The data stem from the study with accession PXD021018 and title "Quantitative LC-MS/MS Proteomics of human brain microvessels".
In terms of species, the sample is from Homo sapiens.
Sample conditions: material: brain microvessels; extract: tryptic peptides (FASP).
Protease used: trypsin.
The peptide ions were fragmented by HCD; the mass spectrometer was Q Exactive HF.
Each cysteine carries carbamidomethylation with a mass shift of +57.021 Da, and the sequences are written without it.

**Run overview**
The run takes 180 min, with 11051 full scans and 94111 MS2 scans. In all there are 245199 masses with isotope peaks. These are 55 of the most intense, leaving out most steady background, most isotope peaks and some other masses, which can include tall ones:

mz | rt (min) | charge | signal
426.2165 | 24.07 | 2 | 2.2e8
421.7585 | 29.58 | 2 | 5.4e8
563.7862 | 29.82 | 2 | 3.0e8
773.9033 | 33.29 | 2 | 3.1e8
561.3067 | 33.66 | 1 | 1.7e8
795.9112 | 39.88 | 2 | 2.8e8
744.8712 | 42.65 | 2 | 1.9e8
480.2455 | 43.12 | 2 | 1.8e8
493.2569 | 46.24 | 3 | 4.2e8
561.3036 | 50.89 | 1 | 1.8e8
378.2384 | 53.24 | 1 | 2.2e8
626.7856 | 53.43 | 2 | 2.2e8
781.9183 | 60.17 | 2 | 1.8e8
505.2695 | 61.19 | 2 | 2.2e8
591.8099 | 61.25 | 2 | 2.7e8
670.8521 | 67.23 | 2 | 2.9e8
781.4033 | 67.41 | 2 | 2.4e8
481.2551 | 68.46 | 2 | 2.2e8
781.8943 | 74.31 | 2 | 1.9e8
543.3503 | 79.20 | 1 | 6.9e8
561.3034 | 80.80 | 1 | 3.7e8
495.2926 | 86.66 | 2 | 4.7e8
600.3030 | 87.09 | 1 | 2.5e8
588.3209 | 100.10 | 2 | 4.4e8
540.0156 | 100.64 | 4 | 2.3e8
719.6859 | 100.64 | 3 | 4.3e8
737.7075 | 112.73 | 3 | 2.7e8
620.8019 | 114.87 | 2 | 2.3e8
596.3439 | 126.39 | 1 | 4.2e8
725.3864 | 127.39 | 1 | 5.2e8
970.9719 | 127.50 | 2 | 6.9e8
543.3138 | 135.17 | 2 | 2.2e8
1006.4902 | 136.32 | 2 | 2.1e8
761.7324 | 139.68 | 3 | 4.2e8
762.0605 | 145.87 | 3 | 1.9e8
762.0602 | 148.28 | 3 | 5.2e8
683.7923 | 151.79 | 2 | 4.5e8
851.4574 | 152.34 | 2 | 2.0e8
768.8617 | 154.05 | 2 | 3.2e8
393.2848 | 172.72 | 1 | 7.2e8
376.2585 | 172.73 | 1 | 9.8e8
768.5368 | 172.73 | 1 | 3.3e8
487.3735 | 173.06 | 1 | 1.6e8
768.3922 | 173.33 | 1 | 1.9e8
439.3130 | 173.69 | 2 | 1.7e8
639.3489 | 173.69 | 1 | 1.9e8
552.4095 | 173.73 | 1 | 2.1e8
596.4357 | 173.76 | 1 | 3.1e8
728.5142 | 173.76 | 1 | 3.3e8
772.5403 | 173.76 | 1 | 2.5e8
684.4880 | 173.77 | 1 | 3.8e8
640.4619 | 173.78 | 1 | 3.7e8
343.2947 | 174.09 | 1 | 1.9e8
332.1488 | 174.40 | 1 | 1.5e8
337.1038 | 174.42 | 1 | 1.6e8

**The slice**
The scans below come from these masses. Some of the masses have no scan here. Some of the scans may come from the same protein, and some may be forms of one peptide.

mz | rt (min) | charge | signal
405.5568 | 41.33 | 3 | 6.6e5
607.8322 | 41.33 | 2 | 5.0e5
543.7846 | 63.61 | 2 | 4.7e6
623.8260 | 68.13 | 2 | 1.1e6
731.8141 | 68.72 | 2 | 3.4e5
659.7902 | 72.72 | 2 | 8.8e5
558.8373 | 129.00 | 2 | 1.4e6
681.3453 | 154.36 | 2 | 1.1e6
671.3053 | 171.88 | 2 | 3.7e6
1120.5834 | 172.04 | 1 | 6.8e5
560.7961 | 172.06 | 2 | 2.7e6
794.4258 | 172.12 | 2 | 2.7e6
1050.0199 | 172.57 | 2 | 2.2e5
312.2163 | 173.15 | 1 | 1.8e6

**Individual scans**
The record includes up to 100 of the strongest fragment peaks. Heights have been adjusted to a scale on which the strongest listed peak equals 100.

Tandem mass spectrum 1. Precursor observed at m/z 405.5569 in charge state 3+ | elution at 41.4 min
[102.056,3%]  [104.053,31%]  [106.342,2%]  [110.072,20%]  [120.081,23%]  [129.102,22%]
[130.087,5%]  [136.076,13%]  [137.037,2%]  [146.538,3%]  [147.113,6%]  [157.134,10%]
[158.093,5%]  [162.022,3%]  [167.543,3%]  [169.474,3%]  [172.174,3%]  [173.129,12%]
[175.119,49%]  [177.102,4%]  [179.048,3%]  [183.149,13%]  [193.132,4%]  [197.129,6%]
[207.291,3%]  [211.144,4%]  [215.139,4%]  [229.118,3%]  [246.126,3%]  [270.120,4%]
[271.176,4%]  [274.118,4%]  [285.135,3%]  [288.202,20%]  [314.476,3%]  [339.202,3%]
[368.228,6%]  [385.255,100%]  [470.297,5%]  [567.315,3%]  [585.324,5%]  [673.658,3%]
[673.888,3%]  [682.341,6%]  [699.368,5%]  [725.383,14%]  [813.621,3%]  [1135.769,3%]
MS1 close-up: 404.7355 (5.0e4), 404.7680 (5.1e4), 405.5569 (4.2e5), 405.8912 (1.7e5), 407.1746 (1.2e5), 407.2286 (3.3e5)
Ion assignments: 175.12 (y_1 +R), 288.20 (y_2 +L), 385.26 (y_3 +P), 193.13 (y_3++), 470.30 (b_4), 585.32 (b_5 +D), 699.37 (b_6 +N), 158.09 (y_1-NH3), 271.18 (y_2-NH3), 368.23 (y_3-NH3), 211.14 (b_2-NH3), 339.20 (b_3-H2O), 567.32 (b_5-H2O), 682.34 (b_6-NH3), 229.12 (internal VE), 102.06 (imm. E), 104.05 (imm. M)
Top candidate: KVELDNMPLR
Probability: 99%

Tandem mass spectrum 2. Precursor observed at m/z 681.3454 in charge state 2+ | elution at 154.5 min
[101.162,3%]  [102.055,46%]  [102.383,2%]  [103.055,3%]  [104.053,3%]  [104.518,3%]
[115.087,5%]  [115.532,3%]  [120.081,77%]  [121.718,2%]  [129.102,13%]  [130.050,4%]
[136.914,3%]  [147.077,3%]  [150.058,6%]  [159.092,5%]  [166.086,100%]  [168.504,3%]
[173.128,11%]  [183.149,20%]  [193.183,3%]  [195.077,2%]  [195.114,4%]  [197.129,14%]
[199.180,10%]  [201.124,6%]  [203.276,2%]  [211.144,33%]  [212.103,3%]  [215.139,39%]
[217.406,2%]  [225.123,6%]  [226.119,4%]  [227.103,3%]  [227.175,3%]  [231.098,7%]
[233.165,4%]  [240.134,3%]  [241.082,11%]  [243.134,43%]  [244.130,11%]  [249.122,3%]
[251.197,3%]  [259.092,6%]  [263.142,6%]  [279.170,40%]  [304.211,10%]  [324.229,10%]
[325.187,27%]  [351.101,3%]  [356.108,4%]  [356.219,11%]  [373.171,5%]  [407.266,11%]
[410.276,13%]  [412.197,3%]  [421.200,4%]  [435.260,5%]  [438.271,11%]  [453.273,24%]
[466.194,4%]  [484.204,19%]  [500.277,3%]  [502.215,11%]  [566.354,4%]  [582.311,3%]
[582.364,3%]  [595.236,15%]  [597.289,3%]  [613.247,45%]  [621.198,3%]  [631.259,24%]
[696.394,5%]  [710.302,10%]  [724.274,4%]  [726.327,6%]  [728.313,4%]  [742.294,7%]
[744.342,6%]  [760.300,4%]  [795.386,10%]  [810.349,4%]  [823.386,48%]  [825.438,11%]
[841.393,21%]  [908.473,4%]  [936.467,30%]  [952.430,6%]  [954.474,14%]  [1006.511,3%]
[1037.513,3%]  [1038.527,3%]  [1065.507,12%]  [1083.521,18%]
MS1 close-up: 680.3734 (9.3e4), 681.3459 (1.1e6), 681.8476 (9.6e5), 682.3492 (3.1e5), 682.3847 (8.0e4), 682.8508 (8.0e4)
Ion assignments: 166.09 (y_1 +F), 279.17 (y_2 +L), 259.09 (b_2 +EE), 502.22 (b_4 +DK), 631.26 (b_5 +E), 728.31 (b_6 +P), 841.39 (b_7 +L), 421.20 (b_7++), 954.47 (b_8 +I), 1083.52 (b_9 +E), 241.08 (b_2-H2O), 356.11 (b_3-H2O), 484.20 (b_4-H2O), 613.25 (b_5-H2O), 710.30 (b_6-H2O), 823.39 (b_7-H2O), 412.20 (b_7-H2O++), 936.47 (b_8-H2O), 1065.51 (b_9-H2O), 102.06 (a_1), 231.10 (a_2), 183.15 (internal PL-CO), 199.18 (internal LI-CO), 211.14 (internal PL), 215.14 (internal IE-CO), 225.12 (internal IE-H2O), 227.10 (internal EP), 227.18 (internal LI), 243.13 (internal IE), 244.13 (internal DK), 324.23 (internal PLI), 356.22 (internal LIE), 373.17 (internal EDK), 453.27 (internal EPLI), 566.35 (internal PLIEL), 120.08 (imm. F)
Top candidate: EEDKEPLIELF
Probability: 99%

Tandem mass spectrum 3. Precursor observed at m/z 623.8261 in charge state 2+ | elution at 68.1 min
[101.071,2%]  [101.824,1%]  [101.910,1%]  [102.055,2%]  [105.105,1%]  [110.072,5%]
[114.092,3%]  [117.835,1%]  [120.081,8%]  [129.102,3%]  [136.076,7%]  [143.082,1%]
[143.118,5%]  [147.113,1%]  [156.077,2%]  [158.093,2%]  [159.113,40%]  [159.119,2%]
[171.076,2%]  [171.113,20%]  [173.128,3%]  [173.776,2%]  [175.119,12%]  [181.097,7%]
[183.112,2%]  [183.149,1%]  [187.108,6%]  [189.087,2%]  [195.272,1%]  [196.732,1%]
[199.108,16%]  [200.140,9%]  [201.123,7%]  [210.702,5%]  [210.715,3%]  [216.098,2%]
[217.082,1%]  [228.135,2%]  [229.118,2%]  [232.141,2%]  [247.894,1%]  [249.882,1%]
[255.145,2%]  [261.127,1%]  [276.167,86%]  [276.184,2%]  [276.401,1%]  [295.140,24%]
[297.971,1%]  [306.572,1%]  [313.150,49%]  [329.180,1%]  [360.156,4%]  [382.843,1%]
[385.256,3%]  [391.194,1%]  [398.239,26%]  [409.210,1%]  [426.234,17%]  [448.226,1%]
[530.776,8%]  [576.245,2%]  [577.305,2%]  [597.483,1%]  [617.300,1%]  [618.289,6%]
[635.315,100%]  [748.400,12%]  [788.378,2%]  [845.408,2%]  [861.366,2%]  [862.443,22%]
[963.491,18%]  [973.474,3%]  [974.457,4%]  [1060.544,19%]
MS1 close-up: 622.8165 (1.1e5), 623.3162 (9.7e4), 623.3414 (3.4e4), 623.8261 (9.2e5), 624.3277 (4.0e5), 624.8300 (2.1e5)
Ion assignments: 175.12 (y_1 +R), 276.17 (y_2 +T), 391.19 (y_3 +D), 635.32 (y_5 +PF), 748.40 (y_6 +I), 862.44 (y_7 +N), 963.49 (y_8 +T), 1060.54 (y_9 +P), 530.78 (y_9++), 187.11 (b_2 +SV), 158.09 (y_1-NH3), 617.30 (y_5-H2O), 618.29 (y_5-NH3), 159.11 (a_2), 171.11 (internal PT-CO), 181.10 (internal PT-H2O), 189.09 (internal DT-CO), 199.11 (internal PT), 200.14 (internal NI-CO), 216.10 (internal TN), 217.08 (internal DT), 228.14 (internal NI), 295.14 (internal PTN-H2O), 313.15 (internal PTN), 329.18 (internal TNI), 360.16 (internal PFD), 426.23 (internal PTNI), 120.08 (imm. F)
Top candidate: SVPTNIPFDTR
Probability: 99%

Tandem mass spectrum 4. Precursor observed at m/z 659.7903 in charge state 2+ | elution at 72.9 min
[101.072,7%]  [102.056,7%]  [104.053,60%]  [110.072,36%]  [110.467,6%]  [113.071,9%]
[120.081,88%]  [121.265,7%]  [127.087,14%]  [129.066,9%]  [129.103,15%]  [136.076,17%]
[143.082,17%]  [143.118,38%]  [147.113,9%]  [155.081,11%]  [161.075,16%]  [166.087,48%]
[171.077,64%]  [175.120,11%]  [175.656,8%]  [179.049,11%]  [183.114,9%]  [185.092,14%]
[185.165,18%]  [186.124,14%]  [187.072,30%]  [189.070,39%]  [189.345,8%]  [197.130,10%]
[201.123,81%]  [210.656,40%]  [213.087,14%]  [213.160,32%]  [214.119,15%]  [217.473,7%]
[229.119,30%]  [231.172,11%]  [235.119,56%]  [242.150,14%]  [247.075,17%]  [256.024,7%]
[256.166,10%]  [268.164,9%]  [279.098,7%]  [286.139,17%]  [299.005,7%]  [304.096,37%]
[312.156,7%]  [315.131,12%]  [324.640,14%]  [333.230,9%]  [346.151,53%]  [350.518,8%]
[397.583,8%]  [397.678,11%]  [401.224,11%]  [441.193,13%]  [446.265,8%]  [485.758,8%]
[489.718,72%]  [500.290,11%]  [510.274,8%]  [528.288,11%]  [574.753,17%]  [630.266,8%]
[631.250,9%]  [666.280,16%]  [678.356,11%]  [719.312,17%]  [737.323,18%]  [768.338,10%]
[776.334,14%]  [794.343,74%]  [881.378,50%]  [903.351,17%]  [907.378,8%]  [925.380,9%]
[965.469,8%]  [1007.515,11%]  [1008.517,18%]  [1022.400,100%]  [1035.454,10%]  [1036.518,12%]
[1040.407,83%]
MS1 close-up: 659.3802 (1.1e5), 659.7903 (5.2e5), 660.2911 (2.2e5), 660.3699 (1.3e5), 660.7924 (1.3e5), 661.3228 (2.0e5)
Ion assignments: 166.09 (y_1 +F), 235.12 (b_2 +HP), 666.28 (b_6), 737.32 (b_7 +A), 794.34 (b_8 +G), 397.68 (b_8++), 925.38 (b_9 +M), 1040.41 (b_10 +D), 346.15 (b_3-H2O), 324.64 (b_6-H2O++), 719.31 (b_7-H2O), 776.33 (b_8-H2O), 907.38 (b_9-H2O), 1022.40 (b_10-H2O), 304.10 (internal GMD), 102.06 (imm. E), 104.05 (imm. M), 110.07 (imm. H), 120.08 (imm. F)
Top candidate: HPESNTAGMDIF
Probability: 99%

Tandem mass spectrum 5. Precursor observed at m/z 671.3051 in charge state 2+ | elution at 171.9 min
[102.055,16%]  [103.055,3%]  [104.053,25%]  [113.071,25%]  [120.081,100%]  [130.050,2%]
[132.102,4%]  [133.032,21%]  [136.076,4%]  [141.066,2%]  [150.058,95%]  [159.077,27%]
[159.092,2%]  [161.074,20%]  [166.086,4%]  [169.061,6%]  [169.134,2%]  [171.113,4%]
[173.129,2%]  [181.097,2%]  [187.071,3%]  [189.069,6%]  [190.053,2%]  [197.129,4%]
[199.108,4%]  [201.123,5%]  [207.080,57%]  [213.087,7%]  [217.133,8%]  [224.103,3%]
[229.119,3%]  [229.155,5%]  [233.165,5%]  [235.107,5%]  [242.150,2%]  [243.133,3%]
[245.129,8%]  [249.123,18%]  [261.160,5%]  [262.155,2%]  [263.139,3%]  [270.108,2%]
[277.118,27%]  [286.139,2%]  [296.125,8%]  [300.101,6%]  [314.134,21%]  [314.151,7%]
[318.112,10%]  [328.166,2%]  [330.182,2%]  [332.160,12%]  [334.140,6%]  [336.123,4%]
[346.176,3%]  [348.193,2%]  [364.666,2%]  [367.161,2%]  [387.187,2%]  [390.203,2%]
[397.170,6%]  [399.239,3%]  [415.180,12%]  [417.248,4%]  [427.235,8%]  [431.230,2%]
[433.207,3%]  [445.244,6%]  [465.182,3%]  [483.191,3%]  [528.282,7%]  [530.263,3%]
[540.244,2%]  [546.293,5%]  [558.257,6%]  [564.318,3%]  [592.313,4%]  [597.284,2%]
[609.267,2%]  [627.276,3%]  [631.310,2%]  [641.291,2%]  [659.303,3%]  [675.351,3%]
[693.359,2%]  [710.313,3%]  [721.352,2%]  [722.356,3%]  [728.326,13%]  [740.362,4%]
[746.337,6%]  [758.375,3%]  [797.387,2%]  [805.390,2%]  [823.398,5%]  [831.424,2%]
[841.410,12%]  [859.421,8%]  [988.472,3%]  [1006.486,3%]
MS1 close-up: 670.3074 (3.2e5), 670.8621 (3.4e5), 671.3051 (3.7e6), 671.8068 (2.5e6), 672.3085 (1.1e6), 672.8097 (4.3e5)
Ion assignments: 150.06 (y_1 +M), 207.08 (y_2 +G), 336.12 (y_3 +E), 483.19 (y_4 +F), 199.11 (b_2 +TP), 314.13 (b_3 +D), 415.18 (b_4 +T), 659.30 (b_6 +PF), 746.34 (b_7 +S), 859.42 (b_8 +L), 1006.49 (b_9 +F), 189.07 (y_2-H2O), 318.11 (y_3-H2O), 465.18 (y_4-H2O), 181.10 (b_2-H2O), 296.13 (b_3-H2O), 397.17 (b_4-H2O), 641.29 (b_6-H2O), 728.33 (b_7-H2O), 841.41 (b_8-H2O), 988.47 (b_9-H2O), 171.11 (a_2), 286.14 (a_3), 387.19 (a_4), 631.31 (a_6), 831.42 (a_8), 159.08 (internal EG-CO), 169.06 (internal EG-H2O), 173.13 (internal SL-CO), 187.07 (internal EG), 201.12 (internal SL), 213.09 (internal PD), 217.13 (internal PF-CO), 233.17 (internal LF-CO), 235.11 (internal FS), 245.13 (internal PF), 249.12 (internal FE-CO), 261.16 (internal LF), 277.12 (internal FE), 314.15 (internal PFS-H2O), 328.17 (internal TPF-H2O), 330.18 (internal FSL-H2O), 332.16 (internal PFS), 334.14 (internal FEG), 346.18 (internal TPF), 348.19 (internal FSL), 390.20 (internal LFE), 433.21 (internal TPFS), 445.24 (internal PFSL), 558.26 (internal PDTPF), 592.31 (internal PFSLF), 721.35 (internal PFSLFE), 102.06 (imm. E), 104.05 (imm. M), 120.08 (imm. F)
Top candidate: TPDTPFSLFEGM
Probability: 99%

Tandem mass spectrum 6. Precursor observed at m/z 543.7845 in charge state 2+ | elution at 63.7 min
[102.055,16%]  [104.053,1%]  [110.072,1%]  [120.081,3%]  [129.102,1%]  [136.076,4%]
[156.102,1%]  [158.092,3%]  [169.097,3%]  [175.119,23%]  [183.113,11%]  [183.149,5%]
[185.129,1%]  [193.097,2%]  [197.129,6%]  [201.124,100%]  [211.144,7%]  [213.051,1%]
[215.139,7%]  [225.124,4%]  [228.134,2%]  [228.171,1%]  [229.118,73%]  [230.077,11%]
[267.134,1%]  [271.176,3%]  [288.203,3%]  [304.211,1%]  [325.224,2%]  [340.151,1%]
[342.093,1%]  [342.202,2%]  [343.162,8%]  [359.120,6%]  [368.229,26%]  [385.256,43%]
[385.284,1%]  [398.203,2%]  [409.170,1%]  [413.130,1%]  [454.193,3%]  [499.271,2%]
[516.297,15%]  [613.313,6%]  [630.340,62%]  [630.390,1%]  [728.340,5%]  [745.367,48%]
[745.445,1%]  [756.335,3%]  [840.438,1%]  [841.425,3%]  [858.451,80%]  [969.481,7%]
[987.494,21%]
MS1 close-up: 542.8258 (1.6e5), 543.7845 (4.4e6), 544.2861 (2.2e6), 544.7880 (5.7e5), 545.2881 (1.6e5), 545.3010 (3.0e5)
Relative to scan 1, this peptide measures about 128.09 Da lighter. Shared peaks include scan 1's y_1, y_2 and y_3. Shifted by that mass: scan 1's b_4 to 342.20 (b_3 here).
Ion assignments: 175.12 (y_1 +R), 288.20 (y_2 +L), 385.26 (y_3 +P), 516.30 (y_4 +M), 630.34 (y_5 +N), 745.37 (y_6 +D), 858.45 (y_7 +L), 987.49 (y_8 +E), 229.12 (b_2 +VE), 342.20 (b_3 +L), 158.09 (y_1-NH3), 271.18 (y_2-NH3), 368.23 (y_3-NH3), 499.27 (y_4-NH3), 613.31 (y_5-NH3), 728.34 (y_6-NH3), 840.44 (y_7-H2O), 841.43 (y_7-NH3), 969.48 (y_8-H2O), 201.12 (a_2), 183.15 (internal PL-CO), 211.14 (internal PL), 230.08 (internal DN), 343.16 (internal LDN), 102.06 (imm. E), 104.05 (imm. M)
Top candidate: VELDNMPLR
Probability: 99%

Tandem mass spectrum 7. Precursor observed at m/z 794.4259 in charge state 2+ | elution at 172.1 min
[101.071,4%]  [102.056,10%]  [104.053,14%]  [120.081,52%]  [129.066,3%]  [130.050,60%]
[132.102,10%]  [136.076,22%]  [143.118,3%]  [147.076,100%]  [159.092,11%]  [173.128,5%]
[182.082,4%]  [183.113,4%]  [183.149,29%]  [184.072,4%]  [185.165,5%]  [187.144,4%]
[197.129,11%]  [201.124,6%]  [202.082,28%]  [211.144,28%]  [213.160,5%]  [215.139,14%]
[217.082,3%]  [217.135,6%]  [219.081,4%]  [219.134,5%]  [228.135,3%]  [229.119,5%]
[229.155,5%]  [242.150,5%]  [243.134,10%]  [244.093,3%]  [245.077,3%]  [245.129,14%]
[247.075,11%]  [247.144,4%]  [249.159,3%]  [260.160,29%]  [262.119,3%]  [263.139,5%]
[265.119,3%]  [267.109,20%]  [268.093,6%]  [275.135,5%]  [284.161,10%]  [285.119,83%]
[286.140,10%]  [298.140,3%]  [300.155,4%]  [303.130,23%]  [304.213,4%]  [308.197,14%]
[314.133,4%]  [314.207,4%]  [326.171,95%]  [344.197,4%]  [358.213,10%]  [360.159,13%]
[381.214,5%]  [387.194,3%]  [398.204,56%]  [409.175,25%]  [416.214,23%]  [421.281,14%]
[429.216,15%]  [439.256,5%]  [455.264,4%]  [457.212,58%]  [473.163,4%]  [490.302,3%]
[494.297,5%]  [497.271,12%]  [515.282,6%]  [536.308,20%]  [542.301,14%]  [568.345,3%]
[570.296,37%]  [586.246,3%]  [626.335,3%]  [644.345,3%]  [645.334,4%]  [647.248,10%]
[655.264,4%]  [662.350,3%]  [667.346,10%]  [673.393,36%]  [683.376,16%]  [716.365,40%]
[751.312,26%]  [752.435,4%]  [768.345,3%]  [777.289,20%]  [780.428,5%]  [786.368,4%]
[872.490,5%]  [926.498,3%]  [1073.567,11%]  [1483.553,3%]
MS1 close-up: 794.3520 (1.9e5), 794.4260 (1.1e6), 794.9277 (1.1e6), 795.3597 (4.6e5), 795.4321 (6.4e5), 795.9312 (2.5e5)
Ion assignments: 147.08 (y_1 +Q), 260.16 (y_2 +L), 716.37 (y_6), 926.50 (y_8 +PL), 1073.57 (y_9 +F), 202.08 (b_2 +NS), 303.13 (b_3 +T), 416.21 (b_4 +I), 515.28 (b_5 +V), 662.35 (b_6 +F), 872.49 (b_8 +PL), 129.07 (y_1-H2O), 130.05 (y_1-NH3), 242.15 (y_2-H2O), 243.13 (y_2-NH3), 184.07 (b_2-H2O), 285.12 (b_3-H2O), 398.20 (b_4-H2O), 497.27 (b_5-H2O), 644.35 (b_6-H2O), 275.14 (a_3), 183.15 (internal PL-CO), 185.17 (internal IV-CO), 187.14 (internal TI-CO), 197.13 (internal TI-H2O), 201.12 (internal ID-CO), 211.14 (internal PL), 213.16 (internal IV), 215.14 (internal TI), 217.14 (internal FP-CO), 219.08 (internal DM-CO), 229.12 (internal ID), 245.13 (internal FP), 247.08 (internal DM), 247.14 (internal VF), 308.20 (internal PLP), 314.21 (internal TIV), 326.17 (internal PID), 344.20 (internal VFP), 358.21 (internal FPL), 360.16 (internal IDM), 421.28 (internal PLPI), 439.26 (internal LPID), 455.26 (internal FPLP), 457.21 (internal PIDM), 536.31 (internal PLPID), 570.30 (internal PIDML), 667.35 (internal PLPIDM), 101.07 (imm. Q), 104.05 (imm. M), 120.08 (imm. F)
Top candidate: NSTIVFPLPIDMLQ
Probability: 99%

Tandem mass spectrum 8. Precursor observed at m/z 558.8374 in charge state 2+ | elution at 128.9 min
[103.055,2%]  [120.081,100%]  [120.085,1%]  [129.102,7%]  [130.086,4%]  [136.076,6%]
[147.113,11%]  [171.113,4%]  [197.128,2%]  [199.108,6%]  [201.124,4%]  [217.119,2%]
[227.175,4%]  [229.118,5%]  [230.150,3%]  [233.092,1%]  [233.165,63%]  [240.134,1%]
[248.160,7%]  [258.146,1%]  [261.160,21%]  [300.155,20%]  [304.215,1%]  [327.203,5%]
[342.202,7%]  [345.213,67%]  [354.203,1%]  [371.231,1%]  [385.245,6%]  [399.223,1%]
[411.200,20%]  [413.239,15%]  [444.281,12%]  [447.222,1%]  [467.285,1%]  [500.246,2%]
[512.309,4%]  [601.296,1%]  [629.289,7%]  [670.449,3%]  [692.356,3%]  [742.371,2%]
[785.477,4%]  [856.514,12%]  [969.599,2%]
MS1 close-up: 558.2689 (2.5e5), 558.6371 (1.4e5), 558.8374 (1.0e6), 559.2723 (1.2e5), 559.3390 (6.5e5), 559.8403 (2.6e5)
Ion assignments: 147.11 (y_1 +K), 248.16 (y_2 +T), 345.21 (y_3 +P), 444.28 (y_4 +V), 670.45 (y_6 +LL), 785.48 (y_7 +D), 856.51 (y_8 +A), 969.60 (y_9 +L), 261.16 (b_2 +FL), 447.22 (b_4 +AD), 129.10 (y_1-H2O), 130.09 (y_1-NH3), 230.15 (y_2-H2O), 327.20 (y_3-H2O), 233.17 (a_2), 171.11 (internal PT-CO), 197.13 (internal VP), 199.11 (internal PT), 201.12 (internal DL-CO), 227.18 (internal LL), 229.12 (internal DL), 300.16 (internal LAD), 342.20 (internal DLL), 413.24 (internal LADL), 120.08 (imm. F)
Top candidate: FLADLLVPTK
Probability: 99%

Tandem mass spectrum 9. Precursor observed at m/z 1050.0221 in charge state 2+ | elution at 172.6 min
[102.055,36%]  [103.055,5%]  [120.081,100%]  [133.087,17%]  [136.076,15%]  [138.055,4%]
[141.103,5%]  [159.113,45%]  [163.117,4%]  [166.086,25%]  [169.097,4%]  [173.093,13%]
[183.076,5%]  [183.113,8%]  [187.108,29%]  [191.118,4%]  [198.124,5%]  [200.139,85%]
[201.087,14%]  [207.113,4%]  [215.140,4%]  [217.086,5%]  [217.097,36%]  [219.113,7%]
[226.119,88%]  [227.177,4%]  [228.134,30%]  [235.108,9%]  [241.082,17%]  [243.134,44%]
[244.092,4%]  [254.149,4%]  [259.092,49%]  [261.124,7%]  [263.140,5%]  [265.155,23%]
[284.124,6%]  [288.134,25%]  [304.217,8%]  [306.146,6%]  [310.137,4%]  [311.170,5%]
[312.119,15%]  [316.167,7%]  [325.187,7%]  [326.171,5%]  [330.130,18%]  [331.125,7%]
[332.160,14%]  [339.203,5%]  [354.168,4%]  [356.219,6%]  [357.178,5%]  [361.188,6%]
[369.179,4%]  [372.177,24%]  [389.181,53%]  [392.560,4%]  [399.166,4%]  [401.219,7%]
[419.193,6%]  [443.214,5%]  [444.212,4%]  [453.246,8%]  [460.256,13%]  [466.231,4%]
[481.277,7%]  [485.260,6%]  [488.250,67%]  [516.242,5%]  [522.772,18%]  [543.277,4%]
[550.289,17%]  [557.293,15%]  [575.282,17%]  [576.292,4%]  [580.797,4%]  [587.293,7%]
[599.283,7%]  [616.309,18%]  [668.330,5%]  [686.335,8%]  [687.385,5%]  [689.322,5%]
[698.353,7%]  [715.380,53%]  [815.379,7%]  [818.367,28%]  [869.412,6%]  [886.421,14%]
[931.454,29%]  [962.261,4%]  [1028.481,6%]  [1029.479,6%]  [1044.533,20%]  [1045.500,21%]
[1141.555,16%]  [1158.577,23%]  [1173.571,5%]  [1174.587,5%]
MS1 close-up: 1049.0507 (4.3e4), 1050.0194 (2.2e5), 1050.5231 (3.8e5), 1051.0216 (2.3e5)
Ion assignments: 166.09 (y_1 +F), 265.16 (y_2 +V), 228.13 (b_2 +NL), 325.19 (b_3 +P), 453.25 (b_4 +Q), 616.31 (b_5 +Y), 715.38 (b_6 +V), 1045.50 (b_9 +SNE), 1158.58 (b_10 +L), 599.28 (b_5-NH3), 698.35 (b_6-NH3), 1141.56 (b_10-NH3), 200.14 (a_2), 687.39 (a_6), 288.13 (internal AFS-H2O), 306.15 (internal AFS), 312.12 (internal EEA-H2O), 330.13 (internal EEA), 331.13 (internal SNE), 339.20 (internal LPQ), 354.17 (internal LEE-H2O), 356.22 (internal ELL), 357.18 (internal NEL), 372.18 (internal LEE), 389.18 (internal PQY), 443.21 (internal LEEA), 444.21 (internal SNEL), 485.26 (internal ELLE), 488.25 (internal PQYV), 575.28 (internal PQYVS), 689.32 (internal PQYVSN), 102.06 (imm. E), 120.08 (imm. F), 136.08 (imm. Y)
Top candidate: NLPQYVSNELLEEAFSVF
Probability: 98%

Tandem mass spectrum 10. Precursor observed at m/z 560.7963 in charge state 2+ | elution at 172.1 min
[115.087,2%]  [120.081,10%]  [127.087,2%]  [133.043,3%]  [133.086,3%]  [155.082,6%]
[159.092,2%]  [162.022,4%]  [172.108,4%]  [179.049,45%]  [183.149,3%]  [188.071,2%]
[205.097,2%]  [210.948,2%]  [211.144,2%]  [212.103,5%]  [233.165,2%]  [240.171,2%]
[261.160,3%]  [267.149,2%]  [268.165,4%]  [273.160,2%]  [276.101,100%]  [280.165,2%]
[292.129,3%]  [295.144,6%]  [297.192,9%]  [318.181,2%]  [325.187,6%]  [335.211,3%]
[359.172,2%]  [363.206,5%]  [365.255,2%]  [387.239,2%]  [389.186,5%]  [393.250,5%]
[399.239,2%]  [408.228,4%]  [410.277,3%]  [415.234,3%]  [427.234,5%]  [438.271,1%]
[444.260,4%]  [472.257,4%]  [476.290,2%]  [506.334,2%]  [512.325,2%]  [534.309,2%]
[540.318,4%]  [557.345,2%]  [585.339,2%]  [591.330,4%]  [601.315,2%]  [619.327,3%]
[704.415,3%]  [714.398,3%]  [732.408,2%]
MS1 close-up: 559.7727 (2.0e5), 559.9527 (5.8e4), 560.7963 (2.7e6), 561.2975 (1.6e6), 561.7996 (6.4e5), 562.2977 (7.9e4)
Ion assignments: 179.05 (y_1 +C), 276.10 (y_2 +P), 389.19 (y_3 +L), 155.08 (b_2 +GP), 212.10 (b_3 +G), 325.19 (b_4 +L), 472.26 (b_5 +F), 619.33 (b_6 +F), 732.41 (b_7 +I), 601.32 (b_6-H2O), 714.40 (b_7-H2O), 127.09 (a_2), 297.19 (a_4), 444.26 (a_5), 591.33 (a_6), 704.42 (a_7), 183.15 (internal LP-CO), 211.14 (internal LP), 233.17 (internal LF-CO), 261.16 (internal LF), 267.15 (internal FF-CO), 268.17 (internal PGL), 295.14 (internal FF), 318.18 (internal GLF), 408.23 (internal LFF), 415.23 (internal PGLF), 120.08 (imm. F), 133.04 (imm. C(cam))
Top candidate: GPGLFFILPC
Probability: 99%

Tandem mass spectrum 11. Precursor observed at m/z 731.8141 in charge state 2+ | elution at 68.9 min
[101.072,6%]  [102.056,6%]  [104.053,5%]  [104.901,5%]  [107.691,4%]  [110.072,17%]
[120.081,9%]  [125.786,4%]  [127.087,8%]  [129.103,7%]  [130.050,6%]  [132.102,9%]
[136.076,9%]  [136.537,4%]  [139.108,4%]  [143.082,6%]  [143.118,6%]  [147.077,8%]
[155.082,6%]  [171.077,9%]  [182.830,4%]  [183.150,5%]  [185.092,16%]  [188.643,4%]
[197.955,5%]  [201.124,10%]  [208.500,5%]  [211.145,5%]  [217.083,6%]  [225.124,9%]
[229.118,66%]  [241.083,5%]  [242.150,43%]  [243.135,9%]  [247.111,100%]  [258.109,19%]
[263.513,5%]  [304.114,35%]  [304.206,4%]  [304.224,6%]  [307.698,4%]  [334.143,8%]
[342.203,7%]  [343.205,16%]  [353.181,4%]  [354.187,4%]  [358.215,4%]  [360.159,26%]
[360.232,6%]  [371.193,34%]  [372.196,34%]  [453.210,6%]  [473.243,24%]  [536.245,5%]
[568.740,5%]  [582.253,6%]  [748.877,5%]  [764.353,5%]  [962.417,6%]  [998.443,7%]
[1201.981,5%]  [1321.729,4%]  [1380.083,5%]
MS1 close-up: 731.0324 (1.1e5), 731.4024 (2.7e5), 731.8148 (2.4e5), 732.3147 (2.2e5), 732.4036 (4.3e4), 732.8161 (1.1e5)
Ion assignments: 247.11 (y_2 +PM), 334.14 (y_3 +S), 217.08 (b_2 +ES), 453.21 (b_4 +VH), 582.25 (b_5 +E), 998.44 (b_9), 764.35 (b_7-H2O), 102.06 (a_1), 104.05 (imm. M), 110.07 (imm. H)
Top candidate: ESVHESIDTMSPM
Probability: 99%

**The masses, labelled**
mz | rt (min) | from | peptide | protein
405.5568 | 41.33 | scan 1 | KVELDNMPLR | NONO
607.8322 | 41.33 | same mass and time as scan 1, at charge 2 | KVELDNMPLR | NONO
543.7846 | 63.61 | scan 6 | VELDNMPLR | NONO
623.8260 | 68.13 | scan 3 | SVPTNIPFDTR | ASPN
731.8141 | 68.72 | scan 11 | ESVHESIDTMSPM | MAP2
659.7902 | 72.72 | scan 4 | HPESNTAGMDIF | CLIC4
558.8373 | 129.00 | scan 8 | FLADLLVPTK | LANCL1
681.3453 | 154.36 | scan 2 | EEDKEPLIELF | CLIC4
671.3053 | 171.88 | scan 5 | TPDTPFSLFEGM | LANCL1
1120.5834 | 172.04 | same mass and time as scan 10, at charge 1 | GPGLFFILPC | STOM
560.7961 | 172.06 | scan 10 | GPGLFFILPC | STOM
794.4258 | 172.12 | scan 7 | NSTIVFPLPIDMLQ | STOM
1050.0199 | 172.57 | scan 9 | NLPQYVSNELLEEAFSVF | NONO
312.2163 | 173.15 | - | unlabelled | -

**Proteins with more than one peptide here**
- Scans 1, 6 and 9: 3 peptides of Non-POU domain-containing octamer-binding protein (NONO, Q15233). These scans cover residues 126-135 and 154-171 of its 471 residues.
- Scans 2 and 4: 2 peptides of Chloride intracellular channel protein 4 (CLIC4, Q9Y696). These scans cover residues 12-22 and 111-122 of its 253 residues.
- Scans 5 and 8: 2 peptides of Glutathione S-transferase LANCL1 (LANCL1, O43813). These scans cover residues 365-376 and 382-391 of its 399 residues.
- Scans 7 and 10: 2 peptides of Stomatin (STOM, P27105). These scans cover residues 78-87 and 264-277 of its 288 residues.